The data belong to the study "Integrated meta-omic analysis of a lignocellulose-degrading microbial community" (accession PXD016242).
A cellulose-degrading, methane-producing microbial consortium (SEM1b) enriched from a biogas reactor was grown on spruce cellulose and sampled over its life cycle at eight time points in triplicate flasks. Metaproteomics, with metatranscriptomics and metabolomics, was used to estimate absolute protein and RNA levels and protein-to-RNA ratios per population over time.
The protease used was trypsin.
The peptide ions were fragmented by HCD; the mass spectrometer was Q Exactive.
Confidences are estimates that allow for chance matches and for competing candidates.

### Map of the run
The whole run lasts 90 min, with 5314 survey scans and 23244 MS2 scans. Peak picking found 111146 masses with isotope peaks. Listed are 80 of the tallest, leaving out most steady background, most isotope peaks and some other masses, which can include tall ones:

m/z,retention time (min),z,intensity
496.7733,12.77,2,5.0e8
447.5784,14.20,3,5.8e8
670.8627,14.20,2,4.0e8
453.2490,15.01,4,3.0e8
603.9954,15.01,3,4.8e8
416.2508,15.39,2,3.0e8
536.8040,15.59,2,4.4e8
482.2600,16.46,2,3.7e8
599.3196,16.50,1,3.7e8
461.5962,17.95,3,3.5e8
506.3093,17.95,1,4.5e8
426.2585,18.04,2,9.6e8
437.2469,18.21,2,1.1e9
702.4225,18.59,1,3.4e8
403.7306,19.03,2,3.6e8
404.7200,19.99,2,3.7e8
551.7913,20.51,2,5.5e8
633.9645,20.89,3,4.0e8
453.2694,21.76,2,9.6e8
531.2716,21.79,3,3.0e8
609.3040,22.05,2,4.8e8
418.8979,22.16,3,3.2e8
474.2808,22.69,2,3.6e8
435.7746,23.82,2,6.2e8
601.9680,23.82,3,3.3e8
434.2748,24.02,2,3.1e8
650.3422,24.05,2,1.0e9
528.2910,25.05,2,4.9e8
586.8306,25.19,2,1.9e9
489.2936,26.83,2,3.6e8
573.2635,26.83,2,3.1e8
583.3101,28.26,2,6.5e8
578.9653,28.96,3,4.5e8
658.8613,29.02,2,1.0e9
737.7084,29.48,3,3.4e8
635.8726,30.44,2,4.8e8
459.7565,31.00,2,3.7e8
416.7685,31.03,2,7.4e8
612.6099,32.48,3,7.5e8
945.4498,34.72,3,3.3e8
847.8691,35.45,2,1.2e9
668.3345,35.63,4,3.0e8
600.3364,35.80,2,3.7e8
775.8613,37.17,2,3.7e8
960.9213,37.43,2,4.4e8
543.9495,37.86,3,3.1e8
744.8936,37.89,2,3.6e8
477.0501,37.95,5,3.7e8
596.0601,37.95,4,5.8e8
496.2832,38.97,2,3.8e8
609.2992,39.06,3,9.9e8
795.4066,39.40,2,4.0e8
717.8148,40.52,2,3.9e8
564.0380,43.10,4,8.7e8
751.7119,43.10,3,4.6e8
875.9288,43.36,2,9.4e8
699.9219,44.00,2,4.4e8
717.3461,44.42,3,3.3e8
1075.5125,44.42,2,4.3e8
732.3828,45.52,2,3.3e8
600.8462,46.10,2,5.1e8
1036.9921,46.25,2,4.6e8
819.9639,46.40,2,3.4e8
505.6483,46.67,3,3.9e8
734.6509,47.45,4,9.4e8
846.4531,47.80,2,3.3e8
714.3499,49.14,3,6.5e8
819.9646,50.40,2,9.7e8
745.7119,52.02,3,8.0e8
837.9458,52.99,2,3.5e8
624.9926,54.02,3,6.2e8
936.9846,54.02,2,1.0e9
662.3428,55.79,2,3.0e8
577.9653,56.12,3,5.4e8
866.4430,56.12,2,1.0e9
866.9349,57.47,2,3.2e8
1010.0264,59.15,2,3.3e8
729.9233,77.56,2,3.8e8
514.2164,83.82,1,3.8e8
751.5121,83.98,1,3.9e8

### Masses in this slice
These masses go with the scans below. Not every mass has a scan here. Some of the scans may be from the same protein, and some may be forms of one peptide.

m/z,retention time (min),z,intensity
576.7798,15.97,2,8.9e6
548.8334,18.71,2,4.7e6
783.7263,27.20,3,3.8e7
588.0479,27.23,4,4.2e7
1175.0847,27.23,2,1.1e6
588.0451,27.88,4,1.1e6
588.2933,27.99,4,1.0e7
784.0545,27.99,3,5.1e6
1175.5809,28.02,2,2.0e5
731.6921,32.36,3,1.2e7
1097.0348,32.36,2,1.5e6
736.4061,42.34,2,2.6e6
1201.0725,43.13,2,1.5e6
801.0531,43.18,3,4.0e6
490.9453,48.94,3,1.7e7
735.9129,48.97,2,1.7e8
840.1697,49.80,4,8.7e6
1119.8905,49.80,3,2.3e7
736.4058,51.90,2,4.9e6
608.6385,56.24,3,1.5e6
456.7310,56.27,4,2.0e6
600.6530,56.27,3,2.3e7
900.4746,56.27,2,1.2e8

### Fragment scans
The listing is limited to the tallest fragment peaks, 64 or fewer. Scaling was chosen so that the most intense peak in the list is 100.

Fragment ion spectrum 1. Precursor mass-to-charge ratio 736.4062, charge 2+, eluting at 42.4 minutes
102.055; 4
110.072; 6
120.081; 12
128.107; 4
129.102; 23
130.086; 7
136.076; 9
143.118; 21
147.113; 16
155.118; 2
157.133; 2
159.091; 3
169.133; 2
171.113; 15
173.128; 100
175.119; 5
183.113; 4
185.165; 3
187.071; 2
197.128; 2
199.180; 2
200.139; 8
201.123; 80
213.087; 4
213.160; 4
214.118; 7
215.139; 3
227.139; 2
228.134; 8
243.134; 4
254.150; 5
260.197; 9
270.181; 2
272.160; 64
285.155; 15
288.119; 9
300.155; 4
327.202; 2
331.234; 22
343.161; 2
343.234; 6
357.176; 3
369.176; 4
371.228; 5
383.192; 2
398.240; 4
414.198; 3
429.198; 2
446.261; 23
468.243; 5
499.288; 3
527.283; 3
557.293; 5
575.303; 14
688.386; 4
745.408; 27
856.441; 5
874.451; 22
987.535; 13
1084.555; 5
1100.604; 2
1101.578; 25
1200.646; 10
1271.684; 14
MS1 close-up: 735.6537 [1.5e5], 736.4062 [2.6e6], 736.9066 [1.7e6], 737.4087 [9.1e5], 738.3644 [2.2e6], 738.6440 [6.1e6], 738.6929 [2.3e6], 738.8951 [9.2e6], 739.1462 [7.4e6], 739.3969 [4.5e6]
Sequence: TVAVNLEGIEN(deam)ALK 99%
From: Methyl-coenzyme M reductase I subunit beta (mcrB, O27236, Methanothermobacter thermautotrophicus)
Annotated peaks:
102.055 Imm-E
129.102 y1-H2O
130.086 y1-NH3
143.118 int. VA-CO
147.113 y1
171.113 int. VA
173.128 a2
183.113 b2-H2O
187.071 int. EG
200.139 int. NL-CO
201.123 b2
214.118 int. VN
215.139 int. LE-CO
228.134 int. NL
243.134 int. LE
254.150 b3-H2O
260.197 y2
270.181 int. VAV
272.160 b3
285.155 int. AVN
300.155 int. LEG
327.202 int. VNL
331.234 y3
343.234 a4
357.176 int. NLE
371.228 b4
398.240 int. AVNL
414.198 int. NLEG
429.198 int. EGIE
446.261 y4
468.243 b5-NH3
557.293 y5-H2O
575.303 y5
688.386 y6
745.408 y7
856.441 y8-H2O
874.451 y8
987.535 y9
1084.555 y10-NH3
1101.578 y10
1200.646 y11
1271.684 y12

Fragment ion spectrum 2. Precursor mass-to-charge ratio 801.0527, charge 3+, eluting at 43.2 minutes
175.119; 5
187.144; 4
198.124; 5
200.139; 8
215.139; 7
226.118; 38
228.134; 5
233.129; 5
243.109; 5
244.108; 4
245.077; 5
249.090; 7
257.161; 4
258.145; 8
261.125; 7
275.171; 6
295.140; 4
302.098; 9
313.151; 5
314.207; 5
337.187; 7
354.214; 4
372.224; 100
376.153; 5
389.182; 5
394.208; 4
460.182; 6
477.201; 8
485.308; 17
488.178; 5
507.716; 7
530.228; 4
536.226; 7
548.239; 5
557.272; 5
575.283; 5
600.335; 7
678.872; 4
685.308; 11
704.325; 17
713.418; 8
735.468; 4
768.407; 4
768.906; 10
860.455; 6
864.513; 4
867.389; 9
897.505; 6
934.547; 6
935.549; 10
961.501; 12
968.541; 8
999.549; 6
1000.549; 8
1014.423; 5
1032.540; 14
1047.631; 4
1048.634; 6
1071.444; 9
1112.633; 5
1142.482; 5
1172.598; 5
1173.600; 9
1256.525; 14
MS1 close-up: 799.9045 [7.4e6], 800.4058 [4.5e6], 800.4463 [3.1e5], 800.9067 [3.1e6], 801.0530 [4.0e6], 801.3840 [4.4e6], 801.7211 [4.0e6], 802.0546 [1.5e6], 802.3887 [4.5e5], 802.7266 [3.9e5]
Sequence: YPQSVEYM(ox)GANIATM(ox)LDIPQK 98%
From: Methyl-coenzyme M reductase I subunit beta (mcrB, O27236, Methanothermobacter thermautotrophicus)
Annotated peaks:
198.124 int. PQ-CO
200.139 int. NI-CO
226.118 int. PQ
228.134 int. NI
233.129 a2
243.109 int. GAN
249.090 int. TM(ox)
257.161 y2-H2O
258.145 y2-NH3
261.125 b2
275.171 y2
295.140 int. PQS-H2O
313.151 int. PQS
354.214 y3-H2O
372.224 y3
376.153 int. M(ox)LD
389.182 b3
477.201 int. TM(ox)LD
485.308 y4
557.272 b5-H2O
575.283 b5
600.335 y5
704.325 b6
713.418 y6
860.455 y7
867.389 b7
897.505 y8-CH4SO
961.501 y8
968.541 y9-CH4SO
1014.423 b8
1032.540 y9
1071.444 b9
1142.482 b10
1256.525 b11

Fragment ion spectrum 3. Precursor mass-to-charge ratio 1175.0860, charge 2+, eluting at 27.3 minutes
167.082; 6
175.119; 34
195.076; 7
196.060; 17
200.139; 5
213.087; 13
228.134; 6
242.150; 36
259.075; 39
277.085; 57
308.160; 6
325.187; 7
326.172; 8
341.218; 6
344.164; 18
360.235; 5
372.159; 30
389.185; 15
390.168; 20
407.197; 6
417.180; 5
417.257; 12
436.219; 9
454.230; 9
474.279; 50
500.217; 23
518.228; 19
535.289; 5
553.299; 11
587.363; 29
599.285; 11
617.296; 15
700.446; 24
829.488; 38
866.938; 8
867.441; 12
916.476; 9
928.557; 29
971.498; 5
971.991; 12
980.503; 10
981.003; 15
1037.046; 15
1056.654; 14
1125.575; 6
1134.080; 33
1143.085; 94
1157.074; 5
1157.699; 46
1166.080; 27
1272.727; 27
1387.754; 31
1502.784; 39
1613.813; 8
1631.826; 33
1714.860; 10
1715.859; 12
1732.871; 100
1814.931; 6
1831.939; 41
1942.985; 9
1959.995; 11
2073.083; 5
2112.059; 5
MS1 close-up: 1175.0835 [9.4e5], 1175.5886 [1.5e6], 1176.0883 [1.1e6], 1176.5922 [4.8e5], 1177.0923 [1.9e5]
Sequence: EM(ox)IQVTEDDDTKVELLGGGKR 99%
From: Methyl-coenzyme M reductase I subunit beta (mcrB, O27236, Methanothermobacter thermautotrophicus)
Annotated peaks:
175.119 y1
200.139 int. QV-CO
213.087 b2-CH4SO
228.134 int. QV
242.150 int. IQ
259.075 b2-H2O
277.085 b2
326.172 b3-CH4SO
341.218 int. IQV
360.235 y3
372.159 b3-H2O
389.185 int. M(ox)IQ
390.168 b3
417.257 y4
454.230 b4-CH4SO
474.279 y5
500.217 b4-H2O
518.228 b4
553.299 b5-CH4SO
587.363 y6
599.285 b5-H2O
617.296 b5
700.446 y7
829.488 y8
866.938 y16 2+
867.441 y16 2+ isotope
916.476 y17 2+
928.557 y9
971.498 y18-H2O 2+
971.991 y18-NH3 2+
980.503 y18 2+
981.003 y18 2+ isotope
1037.046 y19 2+
1056.654 y10
1143.085 precursor-CH4SO 2+
1157.699 y11
1166.080 precursor-H2O 2+
1272.727 y12
1387.754 y13
1502.784 y14
1613.813 y15-H2O
1631.826 y15
1714.860 y16-H2O
1715.859 y16-NH3
1732.871 y16
1831.939 y17
1942.985 y18-NH3
1959.995 y18
2073.083 y19

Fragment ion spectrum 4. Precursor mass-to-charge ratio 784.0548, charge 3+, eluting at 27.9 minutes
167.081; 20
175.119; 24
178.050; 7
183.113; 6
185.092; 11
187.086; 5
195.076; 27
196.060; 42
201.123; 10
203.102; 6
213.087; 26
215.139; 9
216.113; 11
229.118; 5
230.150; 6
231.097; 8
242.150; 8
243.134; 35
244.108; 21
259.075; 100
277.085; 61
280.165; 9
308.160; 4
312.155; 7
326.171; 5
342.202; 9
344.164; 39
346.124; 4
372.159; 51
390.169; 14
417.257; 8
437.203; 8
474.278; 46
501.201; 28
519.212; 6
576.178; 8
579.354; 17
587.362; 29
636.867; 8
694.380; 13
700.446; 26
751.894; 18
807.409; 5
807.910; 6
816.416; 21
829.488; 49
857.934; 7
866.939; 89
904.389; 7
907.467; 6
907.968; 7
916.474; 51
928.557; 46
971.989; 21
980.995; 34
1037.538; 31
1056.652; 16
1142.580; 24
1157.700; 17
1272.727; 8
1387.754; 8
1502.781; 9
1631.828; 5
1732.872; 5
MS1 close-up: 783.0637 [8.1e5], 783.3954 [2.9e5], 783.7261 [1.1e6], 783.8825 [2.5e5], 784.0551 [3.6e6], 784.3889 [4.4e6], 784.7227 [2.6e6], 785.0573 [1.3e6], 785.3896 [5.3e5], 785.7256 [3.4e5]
Against scan 3, this peptide measures about 0.99 Da heavier. Recurring here: scan 3's y11, y12, y13, y14, y15, y16, y16 2+ and y17 2+. Moved by the same mass, divided by the ion's charge: that scan's b4 to 519.212, y18 2+ to 980.995, y19 2+ to 1037.538.
Sequence: EM(ox)IQ(deam)VTEDDDTKVELLGGGKR 99%
From: Methyl-coenzyme M reductase I subunit beta (mcrB, O27236, Methanothermobacter thermautotrophicus)
Annotated peaks:
175.119 y1
183.113 int. VT-H2O
201.123 int. VT
203.102 int. TE-CO
213.087 b2-CH4SO
215.139 int. IQ(deam)-CO
229.118 int. Q(deam)V
230.150 int. TK
231.097 int. TE
243.134 int. IQ(deam)
259.075 b2-H2O
277.085 b2
326.171 b3-CH4SO
342.202 int. IQ(deam)V
346.124 int. TED
372.159 b3-H2O
390.169 b3
417.257 y4
474.278 y5
501.201 b4-H2O
519.212 b4
579.354 y11 2+
587.362 y6
636.867 y12 2+
694.380 y13 2+
700.446 y7
751.894 y14 2+
807.409 y15-H2O 2+
807.910 y15-H2O 2+ isotope
816.416 y15 2+
829.488 y8
857.934 y16-H2O 2+
866.939 y16 2+
907.467 y17-H2O 2+
907.968 y17-NH3 2+
916.474 y17 2+
928.557 y9
971.989 y18-H2O 2+
980.995 y18 2+
1037.538 y19 2+
1056.652 y10
1157.700 y11
1272.727 y12
1387.754 y13
1502.781 y14
1631.828 y15
1732.872 y16

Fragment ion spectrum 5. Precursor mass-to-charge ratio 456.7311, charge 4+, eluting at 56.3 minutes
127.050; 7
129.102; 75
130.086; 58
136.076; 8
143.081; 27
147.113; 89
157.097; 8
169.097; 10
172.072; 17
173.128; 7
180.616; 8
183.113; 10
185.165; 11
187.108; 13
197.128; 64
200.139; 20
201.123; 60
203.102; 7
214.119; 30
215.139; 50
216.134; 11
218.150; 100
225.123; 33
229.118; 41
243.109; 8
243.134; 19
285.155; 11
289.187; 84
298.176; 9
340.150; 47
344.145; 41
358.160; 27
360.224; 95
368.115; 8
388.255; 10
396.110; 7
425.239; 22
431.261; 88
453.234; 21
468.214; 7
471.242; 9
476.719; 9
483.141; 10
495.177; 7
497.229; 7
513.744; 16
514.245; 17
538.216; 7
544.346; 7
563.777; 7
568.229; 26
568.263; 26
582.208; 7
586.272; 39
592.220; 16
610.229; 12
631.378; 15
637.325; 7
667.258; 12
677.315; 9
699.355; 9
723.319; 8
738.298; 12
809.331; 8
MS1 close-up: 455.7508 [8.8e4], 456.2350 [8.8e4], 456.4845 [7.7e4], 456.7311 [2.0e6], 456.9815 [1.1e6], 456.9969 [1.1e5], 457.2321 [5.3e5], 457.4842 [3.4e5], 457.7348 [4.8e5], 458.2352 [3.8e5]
Sequence: ELDLDIVGNAESIAAAAK and an aluminium ion in place of three protons (+23.958 Da), position not fixed by the fragments 90%
From: Methyl-coenzyme M reductase I subunit beta (mcrB, O27236, Methanothermobacter thermautotrophicus)
Annotated peaks:
129.102 y1-H2O
130.086 y1-NH3
143.081 int. AA
147.113 y1
157.097 int. VG
172.072 int. GN
180.616 y4 2+
200.139 y2-H2O
201.123 y2-NH3
214.119 int. AAA
215.139 a2
216.134 y5 2+
218.150 y2
225.123 b2-H2O
229.118 int. LD
243.109 int. GNA
243.134 b2
285.155 int. AAAA
289.187 y3
340.150 b3-H2O
344.145 int. DLD
358.160 b3
360.224 y4
396.110 int. GNAE(al)
431.261 y5
453.234 b4-H2O
471.242 b4
476.719 y10-NH3 2+
513.744 y11 2+
514.245 y11 2+ isotope
544.346 y6
568.263 b5-H2O
586.272 b5
631.378 y7
699.355 b6

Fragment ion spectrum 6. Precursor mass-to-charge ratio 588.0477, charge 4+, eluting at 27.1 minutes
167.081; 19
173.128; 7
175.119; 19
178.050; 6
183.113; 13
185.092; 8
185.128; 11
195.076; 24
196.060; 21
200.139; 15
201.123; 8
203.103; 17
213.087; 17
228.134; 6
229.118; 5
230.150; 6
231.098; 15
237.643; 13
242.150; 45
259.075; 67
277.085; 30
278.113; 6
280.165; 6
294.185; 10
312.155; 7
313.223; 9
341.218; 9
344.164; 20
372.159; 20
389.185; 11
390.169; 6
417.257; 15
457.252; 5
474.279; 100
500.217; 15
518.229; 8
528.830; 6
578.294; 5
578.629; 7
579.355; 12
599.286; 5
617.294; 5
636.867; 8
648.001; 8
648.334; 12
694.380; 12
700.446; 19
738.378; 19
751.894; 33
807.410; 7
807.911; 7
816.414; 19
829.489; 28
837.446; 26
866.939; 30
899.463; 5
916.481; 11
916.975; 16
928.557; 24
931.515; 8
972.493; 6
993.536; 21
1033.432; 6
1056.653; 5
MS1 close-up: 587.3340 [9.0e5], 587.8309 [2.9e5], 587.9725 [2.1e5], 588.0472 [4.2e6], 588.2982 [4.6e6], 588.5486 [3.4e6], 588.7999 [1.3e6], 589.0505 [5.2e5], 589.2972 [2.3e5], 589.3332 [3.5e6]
The same neutral mass as scan 3, at another charge and at about the same time. Recurring here: that scan's y4, y5, y7, y8, y9, y10, y16 2+ and y17 2+.
Sequence: EM(ox)IQVTEDDDTKVELLGGGKR 99%
From: Methyl-coenzyme M reductase I subunit beta (mcrB, O27236, Methanothermobacter thermautotrophicus)
Annotated peaks:
173.128 int. VT-CO
175.119 y1
183.113 int. VT-H2O
200.139 int. QV-CO
201.123 int. VT
203.103 int. TE-CO
213.087 b2-CH4SO
228.134 int. QV
229.118 int. VE
230.150 int. TK
231.098 int. TE
237.643 y5 2+
242.150 int. IQ
259.075 b2-H2O
277.085 b2
294.185 y6 2+
341.218 int. IQV
372.159 b3-H2O
389.185 int. M(ox)IQ
390.169 b3
417.257 y4
457.252 y5-NH3
474.279 y5
500.217 b4-H2O
518.229 b4
528.830 y10 2+
578.294 y16 3+
578.629 y16 3+ isotope
579.355 y11 2+
599.286 b5-H2O
617.294 b5
636.867 y12 2+
694.380 y13 2+
700.446 y7
751.894 y14 2+
807.410 y15-H2O 2+
807.911 y15-H2O 2+ isotope
816.414 y15 2+
829.489 y8
866.939 y16 2+
916.481 y17 2+
916.975 y17 2+ isotope
928.557 y9
1056.653 y10

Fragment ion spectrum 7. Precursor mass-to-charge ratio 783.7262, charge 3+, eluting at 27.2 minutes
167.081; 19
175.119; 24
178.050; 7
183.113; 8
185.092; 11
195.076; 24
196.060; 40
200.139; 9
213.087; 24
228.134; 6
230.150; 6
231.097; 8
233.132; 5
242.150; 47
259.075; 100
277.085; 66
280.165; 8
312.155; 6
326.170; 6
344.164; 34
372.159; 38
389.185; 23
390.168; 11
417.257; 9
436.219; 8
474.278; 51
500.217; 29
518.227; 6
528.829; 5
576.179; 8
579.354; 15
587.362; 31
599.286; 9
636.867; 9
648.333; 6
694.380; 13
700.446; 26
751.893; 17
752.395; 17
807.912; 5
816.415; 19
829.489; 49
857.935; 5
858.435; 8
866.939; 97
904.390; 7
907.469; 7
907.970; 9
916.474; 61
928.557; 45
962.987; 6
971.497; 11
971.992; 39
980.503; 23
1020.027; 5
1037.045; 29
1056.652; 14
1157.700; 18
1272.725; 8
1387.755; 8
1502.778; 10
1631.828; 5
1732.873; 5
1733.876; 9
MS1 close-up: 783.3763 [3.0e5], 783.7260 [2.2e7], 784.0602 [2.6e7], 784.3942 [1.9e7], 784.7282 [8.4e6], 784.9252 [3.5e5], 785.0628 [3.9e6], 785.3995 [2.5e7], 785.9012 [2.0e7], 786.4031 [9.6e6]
Same neutral mass as scan 3, in a different charge state and at about the same time. The peaks in common include scan 3's y13, y14, y15, y16, y16 2+, y17 2+, y18 2+ and y19 2+.
Sequence: EM(ox)IQVTEDDDTKVELLGGGKR 99%
From: Methyl-coenzyme M reductase I subunit beta (mcrB, O27236, Methanothermobacter thermautotrophicus)
Annotated peaks:
175.119 y1
200.139 int. QV-CO
213.087 b2-CH4SO
228.134 int. QV
230.150 int. TK
231.097 int. TE
242.150 int. IQ
259.075 b2-H2O
277.085 b2
326.170 b3-CH4SO
372.159 b3-H2O
389.185 int. M(ox)IQ
390.168 b3
417.257 y4
474.278 y5
500.217 b4-H2O
518.227 b4
528.829 y10 2+
579.354 y11 2+
587.362 y6
599.286 b5-H2O
636.867 y12 2+
694.380 y13 2+
700.446 y7
751.893 y14 2+
752.395 y14 2+ isotope
816.415 y15 2+
829.489 y8
857.935 y16-H2O 2+
858.435 y16-H2O 2+ isotope
866.939 y16 2+
907.469 y17-H2O 2+
907.970 y17-H2O 2+ isotope
916.474 y17 2+
928.557 y9
971.497 y18-H2O 2+
971.992 y18-NH3 2+
980.503 y18 2+
1037.045 y19 2+
1056.652 y10
1157.700 y11
1272.725 y12
1387.755 y13
1502.778 y14
1631.828 y15
1732.873 y16
1733.876 y16 isotope

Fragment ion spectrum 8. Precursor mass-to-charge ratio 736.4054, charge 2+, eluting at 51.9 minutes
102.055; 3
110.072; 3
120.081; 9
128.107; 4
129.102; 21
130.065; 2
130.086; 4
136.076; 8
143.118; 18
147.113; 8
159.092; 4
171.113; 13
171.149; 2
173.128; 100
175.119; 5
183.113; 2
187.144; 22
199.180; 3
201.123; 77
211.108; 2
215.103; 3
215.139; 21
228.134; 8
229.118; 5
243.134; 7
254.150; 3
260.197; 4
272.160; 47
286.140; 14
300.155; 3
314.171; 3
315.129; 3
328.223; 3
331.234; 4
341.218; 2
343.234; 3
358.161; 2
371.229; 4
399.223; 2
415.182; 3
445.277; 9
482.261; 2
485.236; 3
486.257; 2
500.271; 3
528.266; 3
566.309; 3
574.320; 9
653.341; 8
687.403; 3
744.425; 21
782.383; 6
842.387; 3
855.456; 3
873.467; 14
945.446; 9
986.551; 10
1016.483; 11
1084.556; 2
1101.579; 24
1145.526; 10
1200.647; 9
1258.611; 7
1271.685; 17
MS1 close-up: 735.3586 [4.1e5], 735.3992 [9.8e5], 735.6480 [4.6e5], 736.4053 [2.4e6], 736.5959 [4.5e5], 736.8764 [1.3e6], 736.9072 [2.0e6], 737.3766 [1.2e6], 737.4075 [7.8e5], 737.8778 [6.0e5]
The same precursor as scan 1, but 10 min later. A modification may sit on another residue here, which would move the fragments between the two sites. Recurring here: scan 1's b3, b4, y1, y2, y3, y10, y11 and y12.
Sequence: TVAVN(deam)LEGIENALK 99%
From: Methyl-coenzyme M reductase I subunit beta (mcrB, O27236, Methanothermobacter thermautotrophicus)
Annotated peaks:
102.055 Imm-E
129.102 y1-H2O
130.086 y1-NH3
143.118 int. VA-CO
147.113 y1
171.113 int. VA
173.128 a2
183.113 b2-H2O
201.123 b2
215.103 int. VN(deam)
215.139 int. LE-CO
229.118 int. N(deam)L
243.134 int. LE
254.150 b3-H2O
260.197 y2
272.160 b3
286.140 int. AVN(deam)
300.155 int. LEG
315.129 int. ENA
331.234 y3
343.234 a4
358.161 int. N(deam)LE
371.229 b4
399.223 int. AVN(deam)L
415.182 int. N(deam)LEG
445.277 y4
486.257 b5
574.320 y5
687.403 y6
744.425 y7
855.456 y8-H2O
873.467 y8
986.551 y9
1084.556 y10-NH3
1101.579 y10
1200.647 y11
1271.685 y12

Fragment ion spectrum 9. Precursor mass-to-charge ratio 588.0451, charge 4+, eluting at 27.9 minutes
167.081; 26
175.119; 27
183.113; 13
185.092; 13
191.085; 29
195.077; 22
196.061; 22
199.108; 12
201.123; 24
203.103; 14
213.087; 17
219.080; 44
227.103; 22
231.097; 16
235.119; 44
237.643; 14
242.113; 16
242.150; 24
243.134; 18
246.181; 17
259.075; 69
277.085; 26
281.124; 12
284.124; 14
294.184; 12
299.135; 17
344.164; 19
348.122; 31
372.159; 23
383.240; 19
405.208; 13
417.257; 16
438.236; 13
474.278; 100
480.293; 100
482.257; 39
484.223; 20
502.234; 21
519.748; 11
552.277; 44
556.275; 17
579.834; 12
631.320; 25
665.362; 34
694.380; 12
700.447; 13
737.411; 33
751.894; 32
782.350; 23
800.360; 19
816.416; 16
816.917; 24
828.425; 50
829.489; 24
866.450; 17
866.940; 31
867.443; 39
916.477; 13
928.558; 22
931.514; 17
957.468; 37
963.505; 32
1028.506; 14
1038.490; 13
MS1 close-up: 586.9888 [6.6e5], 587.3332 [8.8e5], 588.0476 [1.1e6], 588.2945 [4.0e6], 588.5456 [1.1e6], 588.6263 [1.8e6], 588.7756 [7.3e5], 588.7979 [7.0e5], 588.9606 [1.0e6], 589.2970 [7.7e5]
Same neutral mass as scan 7, at another charge. The peaks in common include that scan's y7, y8, y9, y13 2+, y14 2+, y15 2+, y16 2+ and y17 2+.
Sequence: EM(ox)IQVTEDDDTKVELLGGGKR 99%
From: Methyl-coenzyme M reductase I subunit beta (mcrB, O27236, Methanothermobacter thermautotrophicus)
Annotated peaks:
175.119 y1
213.087 b2-CH4SO
237.643 y5 2+
259.075 b2-H2O
277.085 b2
294.184 y6 2+
372.159 b3-H2O
417.257 y4
474.278 y5
694.380 y13 2+
700.447 y7
751.894 y14 2+
816.416 y15 2+
816.917 y15 2+ isotope
829.489 y8
866.940 y16 2+
867.443 y16 2+ isotope
916.477 y17 2+
928.558 y9

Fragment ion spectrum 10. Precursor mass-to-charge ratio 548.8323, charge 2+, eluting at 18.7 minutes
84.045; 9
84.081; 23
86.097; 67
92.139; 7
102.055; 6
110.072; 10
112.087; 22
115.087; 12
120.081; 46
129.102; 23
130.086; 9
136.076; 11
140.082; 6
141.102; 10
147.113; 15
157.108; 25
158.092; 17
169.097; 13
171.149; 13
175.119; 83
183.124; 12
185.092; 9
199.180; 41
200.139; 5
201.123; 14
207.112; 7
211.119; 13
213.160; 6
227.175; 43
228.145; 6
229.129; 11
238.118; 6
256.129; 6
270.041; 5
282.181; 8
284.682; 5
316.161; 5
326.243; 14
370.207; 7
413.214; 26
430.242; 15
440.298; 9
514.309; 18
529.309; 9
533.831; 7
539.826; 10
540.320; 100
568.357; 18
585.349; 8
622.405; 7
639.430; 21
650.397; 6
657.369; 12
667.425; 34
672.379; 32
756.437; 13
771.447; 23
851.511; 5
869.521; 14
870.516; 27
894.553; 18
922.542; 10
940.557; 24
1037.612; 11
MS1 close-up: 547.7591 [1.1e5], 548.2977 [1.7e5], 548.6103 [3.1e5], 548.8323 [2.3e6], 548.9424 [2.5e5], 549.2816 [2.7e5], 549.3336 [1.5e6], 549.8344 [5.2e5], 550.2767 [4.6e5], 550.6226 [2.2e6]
Sequence: RALVQVPSAR 99%
From: Methyl-coenzyme M reductase I subunit beta (mcrB, O27236, Methanothermobacter thermautotrophicus)
Annotated peaks:
84.045 Imm-Q-NH3
86.097 Imm-L/I
112.087 Imm-R-NH3
157.108 y1-H2O
158.092 y1-NH3
175.119 y1
185.092 int. PS
211.119 b2-NH3
213.160 int. LV
228.145 b2
229.129 y2-NH3
238.118 int. PSA-H2O
256.129 int. PSA
284.682 b5 2+
316.161 y3-NH3
370.207 y7-NH3 2+
413.214 y4-NH3
430.242 y4
440.298 b4
529.309 y5
539.826 precursor-H2O 2+
540.320 precursor-NH3 2+
568.357 b5
639.430 a6
650.397 b6-NH3
657.369 y6
667.425 b6
756.437 y7
851.511 b8
869.521 y8
894.553 a9
922.542 b9
940.557 y9

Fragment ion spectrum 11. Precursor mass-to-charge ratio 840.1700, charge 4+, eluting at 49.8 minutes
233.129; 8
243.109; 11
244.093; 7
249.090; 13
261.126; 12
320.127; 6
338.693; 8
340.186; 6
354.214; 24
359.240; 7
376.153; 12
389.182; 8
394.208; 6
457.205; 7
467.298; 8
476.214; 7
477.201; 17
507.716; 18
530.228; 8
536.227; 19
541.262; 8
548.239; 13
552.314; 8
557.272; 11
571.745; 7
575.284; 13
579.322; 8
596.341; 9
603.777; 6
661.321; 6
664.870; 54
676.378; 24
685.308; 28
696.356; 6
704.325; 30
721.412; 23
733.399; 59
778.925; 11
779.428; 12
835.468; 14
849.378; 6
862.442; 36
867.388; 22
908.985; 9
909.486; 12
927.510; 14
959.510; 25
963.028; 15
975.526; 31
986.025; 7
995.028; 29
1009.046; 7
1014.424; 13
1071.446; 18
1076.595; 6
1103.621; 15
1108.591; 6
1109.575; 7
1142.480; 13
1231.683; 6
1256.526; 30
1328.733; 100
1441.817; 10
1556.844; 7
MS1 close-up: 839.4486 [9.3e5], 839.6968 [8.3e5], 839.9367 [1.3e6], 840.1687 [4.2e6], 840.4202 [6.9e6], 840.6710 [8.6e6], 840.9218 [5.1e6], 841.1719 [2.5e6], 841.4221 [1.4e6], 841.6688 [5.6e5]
Sequence: PYQSVEYM(ox)GANIATM(ox)LDIPQKLEGPGYALR 50%; or YPQSVEYM(ox)GANIATM(ox)LDIPQKLEGPGYALR 25%
Annotated peaks (first sequence):
233.129 a2
243.109 int. GAN
249.090 int. TM(ox)
261.126 b2
320.127 int. ATM(ox)
338.693 y6 2+
354.214 int. PQK
359.240 y3
376.153 int. M(ox)LD
389.182 b3
467.298 int. IPQK
476.214 b4
477.201 int. TM(ox)LD
552.314 y10 2+
557.272 b5-H2O
575.284 b5
579.322 y5
596.341 int. PQKLE
664.870 y12 2+
676.378 y6
704.325 b6
721.412 y13 2+
733.399 y7
778.925 y14 2+
779.428 y14 2+ isotope
835.468 y15 2+
849.378 b7-H2O
862.442 y8
867.388 b7
908.985 y16 2+
909.486 y16 2+ isotope
927.510 y17-CH4SO 2+
959.510 y17 2+
963.028 y18-CH4SO 2+
975.526 y9
986.025 y18-H2O 2+
995.028 y18 2+
1014.424 b8
1071.446 b9
1076.595 y20-CH4SO 2+
1103.621 y10
1108.591 y20 2+
1142.480 b10
1231.683 y11
1256.526 b11
1328.733 y12
1441.817 y13
1556.844 y14

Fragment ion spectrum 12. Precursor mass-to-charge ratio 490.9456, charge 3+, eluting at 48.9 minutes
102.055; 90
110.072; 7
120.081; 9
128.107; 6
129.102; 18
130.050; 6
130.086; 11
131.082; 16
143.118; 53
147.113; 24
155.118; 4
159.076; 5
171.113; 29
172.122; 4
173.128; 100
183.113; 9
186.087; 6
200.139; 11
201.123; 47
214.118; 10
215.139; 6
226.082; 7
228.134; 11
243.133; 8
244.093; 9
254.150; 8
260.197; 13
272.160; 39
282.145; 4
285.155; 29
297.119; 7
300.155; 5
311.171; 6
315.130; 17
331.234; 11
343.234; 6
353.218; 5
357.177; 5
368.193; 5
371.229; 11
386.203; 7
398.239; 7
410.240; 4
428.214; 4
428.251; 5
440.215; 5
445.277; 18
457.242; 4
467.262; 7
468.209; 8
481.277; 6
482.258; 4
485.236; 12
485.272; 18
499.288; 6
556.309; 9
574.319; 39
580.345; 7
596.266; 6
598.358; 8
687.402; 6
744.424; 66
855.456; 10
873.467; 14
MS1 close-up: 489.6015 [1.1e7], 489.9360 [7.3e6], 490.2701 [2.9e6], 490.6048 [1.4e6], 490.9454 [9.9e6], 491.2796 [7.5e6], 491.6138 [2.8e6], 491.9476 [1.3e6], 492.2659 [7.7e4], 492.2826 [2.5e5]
Compared with scan 8, this peptide measures about 0.98 Da lighter. Shared peaks include scan 8's y1, y2, y3, y4, y5, y6, y7 and y8. Shifted by that mass: that scan's b5 to 485.272.
Sequence: TVAVNLEGIENALK 99%
From: Methyl-coenzyme M reductase I subunit beta (mcrB, O27236, Methanothermobacter thermautotrophicus)
Annotated peaks:
102.055 Imm-E
129.102 y1-H2O
130.086 y1-NH3
143.118 int. VA-CO
147.113 y1
171.113 int. VA
173.128 a2
183.113 b2-H2O
186.087 int. NA
200.139 int. NL-CO
201.123 b2
214.118 int. VN
215.139 int. LE-CO
226.082 int. EN-H2O
228.134 int. NL
243.133 int. LE
244.093 int. EN
254.150 b3-H2O
260.197 y2
272.160 b3
282.145 int. LEG-H2O
285.155 int. AVN
297.119 int. ENA-H2O
300.155 int. LEG
315.130 int. ENA
331.234 y3
343.234 a4
353.218 b4-H2O
357.177 int. NLE
371.229 b4
398.239 int. AVNL
428.214 int. IENA
428.251 y4-NH3
445.277 y4
467.262 b5-H2O
485.272 b5
556.309 y5-H2O
574.319 y5
580.345 b6-H2O
598.358 b6
687.402 y6
744.424 y7
855.456 y8-H2O
873.467 y8

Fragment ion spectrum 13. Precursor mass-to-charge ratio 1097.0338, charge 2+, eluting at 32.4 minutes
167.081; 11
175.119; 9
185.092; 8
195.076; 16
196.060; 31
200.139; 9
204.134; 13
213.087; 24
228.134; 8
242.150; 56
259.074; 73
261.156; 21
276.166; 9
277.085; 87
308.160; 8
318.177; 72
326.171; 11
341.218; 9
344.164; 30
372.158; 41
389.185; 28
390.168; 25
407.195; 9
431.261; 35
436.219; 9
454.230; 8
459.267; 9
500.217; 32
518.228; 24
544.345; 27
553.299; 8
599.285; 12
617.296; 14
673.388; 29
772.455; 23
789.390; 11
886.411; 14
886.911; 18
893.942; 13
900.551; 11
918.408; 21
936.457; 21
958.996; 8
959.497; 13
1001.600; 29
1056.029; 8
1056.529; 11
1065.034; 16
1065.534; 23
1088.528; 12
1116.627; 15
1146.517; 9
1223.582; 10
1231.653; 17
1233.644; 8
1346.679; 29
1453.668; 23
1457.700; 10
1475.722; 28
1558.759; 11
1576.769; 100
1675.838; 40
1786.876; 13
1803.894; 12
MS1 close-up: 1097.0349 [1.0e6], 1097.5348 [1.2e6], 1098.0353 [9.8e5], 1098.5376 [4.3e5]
Against scan 9, this peptide measures about 156.10 Da lighter. Shared peaks include that scan's b2. Moved by the same mass: that scan's y4 to 261.156 (y3 here), y5 to 318.177 (y4 here), y7 to 544.345 (y6 here), y8 to 673.388 (y7 here), y9 to 772.455 (y8 here).
Sequence: EM(ox)IQVTEDDDTKVELLGGGK 99%
From: Methyl-coenzyme M reductase I subunit beta (mcrB, O27236, Methanothermobacter thermautotrophicus)
Annotated peaks:
200.139 int. QV-CO
204.134 y2
213.087 b2-CH4SO
228.134 int. QV
242.150 int. IQ
259.074 b2-H2O
261.156 y3
277.085 b2
318.177 y4
326.171 b3-CH4SO
341.218 int. IQV
372.158 b3-H2O
389.185 int. M(ox)IQ
390.168 b3
431.261 y5
454.230 b4-CH4SO
500.217 b4-H2O
518.228 b4
544.345 y6
553.299 b5-CH4SO
599.285 b5-H2O
617.296 b5
673.388 y7
772.455 y8
893.942 y17-NH3 2+
900.551 y9
958.996 y18 2+
959.497 y18 2+ isotope
1001.600 y10
1065.034 precursor-CH4SO 2+
1065.534 precursor-CH4SO 2+ isotope
1088.528 precursor-NH3 2+
1116.627 y11
1231.653 y12
1346.679 y13
1457.700 y14-H2O
1475.722 y14
1558.759 y15-H2O
1576.769 y15
1675.838 y16
1786.876 y17-NH3
1803.894 y17

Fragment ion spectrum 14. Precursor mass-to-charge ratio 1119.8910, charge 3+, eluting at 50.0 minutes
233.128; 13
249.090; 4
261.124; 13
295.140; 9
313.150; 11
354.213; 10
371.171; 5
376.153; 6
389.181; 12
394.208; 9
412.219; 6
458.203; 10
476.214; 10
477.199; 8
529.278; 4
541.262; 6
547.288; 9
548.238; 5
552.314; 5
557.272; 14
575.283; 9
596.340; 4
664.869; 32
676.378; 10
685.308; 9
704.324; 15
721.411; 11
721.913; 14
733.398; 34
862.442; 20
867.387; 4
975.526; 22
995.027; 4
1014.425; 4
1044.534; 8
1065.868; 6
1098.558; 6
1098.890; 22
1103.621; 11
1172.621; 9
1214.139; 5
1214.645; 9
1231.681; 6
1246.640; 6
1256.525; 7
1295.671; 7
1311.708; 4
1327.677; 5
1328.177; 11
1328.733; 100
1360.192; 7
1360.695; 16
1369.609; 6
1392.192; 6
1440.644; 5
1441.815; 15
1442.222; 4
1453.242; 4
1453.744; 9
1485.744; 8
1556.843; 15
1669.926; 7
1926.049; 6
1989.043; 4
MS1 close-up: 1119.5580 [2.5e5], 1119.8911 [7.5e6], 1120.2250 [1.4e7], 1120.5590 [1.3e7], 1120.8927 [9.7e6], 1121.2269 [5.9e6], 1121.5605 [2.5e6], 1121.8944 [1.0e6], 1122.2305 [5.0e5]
Against scan 2, this peptide measures about 956.51 Da heavier. The peaks in common include scan 2's b2, b3, b5, b6, b7, b8 and b11. Shifted by that mass: scan 2's y2 to 1231.681 (y11 here), y3 to 1328.733 (y12 here), y4 to 1441.815 (y13 here), y5 to 1556.843 (y14 here), y6 to 1669.926 (y15 here).
Sequence: YPQSVEYM(ox)GANIATM(ox)LDIPQKLEGPGYALR 98%
From: Methyl-coenzyme M reductase I subunit beta (mcrB, O27236, Methanothermobacter thermautotrophicus)
Annotated peaks:
233.128 a2
249.090 int. TM(ox)
261.124 b2
295.140 int. PQS-H2O
313.150 int. PQS
354.213 int. PQK
371.171 b3-H2O
376.153 int. M(ox)LD
389.181 b3
412.219 int. PQSV
458.203 b4-H2O
476.214 b4
477.199 int. TM(ox)LD
541.262 int. PQSVE
547.288 a5
552.314 y10 2+
557.272 b5-H2O
575.283 b5
596.340 int. PQKLE
664.869 y12 2+
676.378 y6
704.324 b6
721.411 y13 2+
721.913 y13 2+ isotope
733.398 y7
862.442 y8
867.387 b7
975.526 y9
995.027 y18 2+
1014.425 b8
1098.558 precursor-CH4SO 3+
1098.890 precursor-CH4SO 3+ isotope
1103.621 y10
1172.621 y22 2+
1214.645 y11-NH3
1231.681 y11
1256.525 b11
1295.671 y24-CH4SO 2+
1311.708 y12-NH3
1327.677 y24 2+
1328.177 y24 2+ isotope
1328.733 y12
1360.192 y25-CH4SO 2+
1360.695 y25-CH4SO 2+ isotope
1369.609 b12
1392.192 y25 2+
1440.644 b13
1441.815 y13
1556.843 y14
1669.926 y15
1989.043 y18

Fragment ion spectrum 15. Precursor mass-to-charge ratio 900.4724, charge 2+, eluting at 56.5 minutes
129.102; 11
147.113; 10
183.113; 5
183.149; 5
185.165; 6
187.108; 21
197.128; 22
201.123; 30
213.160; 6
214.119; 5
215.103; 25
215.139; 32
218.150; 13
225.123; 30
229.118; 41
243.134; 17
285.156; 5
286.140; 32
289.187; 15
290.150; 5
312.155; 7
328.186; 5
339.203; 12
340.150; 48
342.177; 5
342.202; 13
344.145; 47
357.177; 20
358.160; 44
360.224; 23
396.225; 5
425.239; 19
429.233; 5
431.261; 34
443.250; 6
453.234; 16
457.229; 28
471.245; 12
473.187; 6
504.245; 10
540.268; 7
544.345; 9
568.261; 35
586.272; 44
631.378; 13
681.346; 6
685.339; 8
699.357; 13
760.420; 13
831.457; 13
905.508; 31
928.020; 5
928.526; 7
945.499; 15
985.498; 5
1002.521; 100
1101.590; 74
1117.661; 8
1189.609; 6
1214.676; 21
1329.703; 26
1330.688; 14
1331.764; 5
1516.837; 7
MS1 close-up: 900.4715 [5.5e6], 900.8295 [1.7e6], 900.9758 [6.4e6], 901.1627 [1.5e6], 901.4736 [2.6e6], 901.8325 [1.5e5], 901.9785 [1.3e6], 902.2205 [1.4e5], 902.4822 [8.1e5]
Relative to scan 5, the neutral mass is about 23.97 Da lighter. The peaks in common include scan 5's b6, y1, y2, y3, y4, y5, y6 and y7.
Sequence: ELDLDIVGNAESIAAAAK 99%
From: Methyl-coenzyme M reductase I subunit beta (mcrB, O27236, Methanothermobacter thermautotrophicus)
Annotated peaks:
129.102 y1-H2O
147.113 y1
185.165 int. IV-CO
201.123 y2-NH3
213.160 int. IV
214.119 int. AAA
215.139 a2
218.150 y2
225.123 b2-H2O
229.118 int. LD
243.134 b2
285.156 int. AAAA
289.187 y3
328.186 int. DIV
340.150 b3-H2O
342.177 int. VGNA
342.202 int. LDL
344.145 int. DLD
358.160 b3
360.224 y4
431.261 y5
443.250 a4
453.234 b4-H2O
457.229 int. LDLD
471.245 b4
544.345 y6
568.261 b5-H2O
586.272 b5
631.378 y7
681.346 b6-H2O
699.357 b6
760.420 y8
831.457 y9
945.499 y10
985.498 y11-NH3
1002.521 y11
1101.590 y12
1214.676 y13
1329.703 y14

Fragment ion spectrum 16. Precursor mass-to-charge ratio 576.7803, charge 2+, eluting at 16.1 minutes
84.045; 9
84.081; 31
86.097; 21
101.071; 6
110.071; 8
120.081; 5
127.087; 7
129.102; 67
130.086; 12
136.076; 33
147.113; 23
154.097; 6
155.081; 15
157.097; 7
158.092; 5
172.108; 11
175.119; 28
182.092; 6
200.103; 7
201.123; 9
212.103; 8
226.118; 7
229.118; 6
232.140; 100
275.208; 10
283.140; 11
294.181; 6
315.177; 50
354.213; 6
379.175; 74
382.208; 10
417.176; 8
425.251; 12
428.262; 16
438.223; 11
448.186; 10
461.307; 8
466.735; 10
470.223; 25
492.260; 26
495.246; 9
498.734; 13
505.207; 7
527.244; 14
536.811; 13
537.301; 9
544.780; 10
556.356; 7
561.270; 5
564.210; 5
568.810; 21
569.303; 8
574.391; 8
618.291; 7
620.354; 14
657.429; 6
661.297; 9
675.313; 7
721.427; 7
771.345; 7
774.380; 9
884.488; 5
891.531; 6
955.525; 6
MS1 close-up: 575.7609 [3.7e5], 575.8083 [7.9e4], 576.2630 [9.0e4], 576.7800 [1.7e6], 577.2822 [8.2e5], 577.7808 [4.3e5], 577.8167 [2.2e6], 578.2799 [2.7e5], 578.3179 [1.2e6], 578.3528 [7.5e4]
Sequence: VGGPAC(triox)KIM(ox)GR 90%
From: Methyl-coenzyme M reductase I subunit beta (mcrB, O27236, Methanothermobacter thermautotrophicus)
Annotated peaks:
84.081 Imm-K-NH3
86.097 Imm-L/I
127.087 int. GP-CO
129.102 a2
155.081 int. GP
157.097 b2
158.092 y1-NH3
175.119 y1
212.103 int. GGP
226.118 int. GPA
232.140 y2
283.140 int. GGPA
315.177 y3-CH4SO
354.213 a5
379.175 y3
382.208 b5
428.262 y4-CH4SO
438.223 y8-CH4SO 2+
448.186 int. PAC(triox)K
466.735 y9-CH4SO 2+
470.223 y8 2+
492.260 y4
495.246 y10-CH4SO 2+
498.734 y9 2+
527.244 y10 2+
544.780 precursor-CH4SO 2+
556.356 y5-CH4SO
561.270 int. PAC(triox)KI
620.354 y5
661.297 b7
771.345 y6
774.380 b8

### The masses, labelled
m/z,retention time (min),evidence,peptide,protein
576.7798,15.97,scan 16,VGGPAC(triox)KIM(ox)GR,mcrB
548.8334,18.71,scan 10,RALVQVPSAR,mcrB
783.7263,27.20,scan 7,EM(ox)IQVTEDDDTKVELLGGGKR,mcrB
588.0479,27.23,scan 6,EM(ox)IQVTEDDDTKVELLGGGKR,mcrB
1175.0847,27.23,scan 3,EM(ox)IQVTEDDDTKVELLGGGKR,mcrB
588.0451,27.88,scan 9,EM(ox)IQVTEDDDTKVELLGGGKR,mcrB
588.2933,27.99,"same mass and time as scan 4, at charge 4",EM(ox)IQ(deam)VTEDDDTKVELLGGGKR,mcrB
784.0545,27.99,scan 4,EM(ox)IQ(deam)VTEDDDTKVELLGGGKR,mcrB
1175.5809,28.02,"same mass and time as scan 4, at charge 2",EM(ox)IQ(deam)VTEDDDTKVELLGGGKR,mcrB
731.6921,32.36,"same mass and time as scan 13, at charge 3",EM(ox)IQVTEDDDTKVELLGGGK,mcrB
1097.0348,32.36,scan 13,EM(ox)IQVTEDDDTKVELLGGGK,mcrB
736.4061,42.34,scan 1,TVAVNLEGIEN(deam)ALK,mcrB
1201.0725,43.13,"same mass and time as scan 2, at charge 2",YPQSVEYM(ox)GANIATM(ox)LDIPQK,mcrB
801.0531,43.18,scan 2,YPQSVEYM(ox)GANIATM(ox)LDIPQK,mcrB
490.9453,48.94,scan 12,TVAVNLEGIENALK,mcrB
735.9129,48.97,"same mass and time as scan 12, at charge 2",TVAVNLEGIENALK,mcrB
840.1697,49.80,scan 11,PYQSVEYM(ox)GANIATM(ox)LDIPQKLEGPGYALR (only a guess),-
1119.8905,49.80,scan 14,YPQSVEYM(ox)GANIATM(ox)LDIPQKLEGPGYALR,mcrB
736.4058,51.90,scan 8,TVAVN(deam)LEGIENALK,mcrB
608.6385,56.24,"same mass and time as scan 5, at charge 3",ELDLDIVGNAESIAAAAK with an aluminium ion in place of three protons (+23.958 Da) (unlocalised),mcrB
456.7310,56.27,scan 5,ELDLDIVGNAESIAAAAK with an aluminium ion in place of three protons (+23.958 Da); the site is not settled,mcrB
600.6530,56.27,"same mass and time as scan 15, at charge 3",ELDLDIVGNAESIAAAAK,mcrB
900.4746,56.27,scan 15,ELDLDIVGNAESIAAAAK,mcrB

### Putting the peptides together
- Scans 1, 2, 3, 4, 5, 6, 7, 8, 9, 10, 12, 13, 14, 15 and 16: 8 peptides of Methyl-coenzyme M reductase I subunit beta (mcrB, O27236, Methanothermobacter thermautotrophicus). These scans cover residues 45-58, 62-120 and 164-193 of its 443 residues.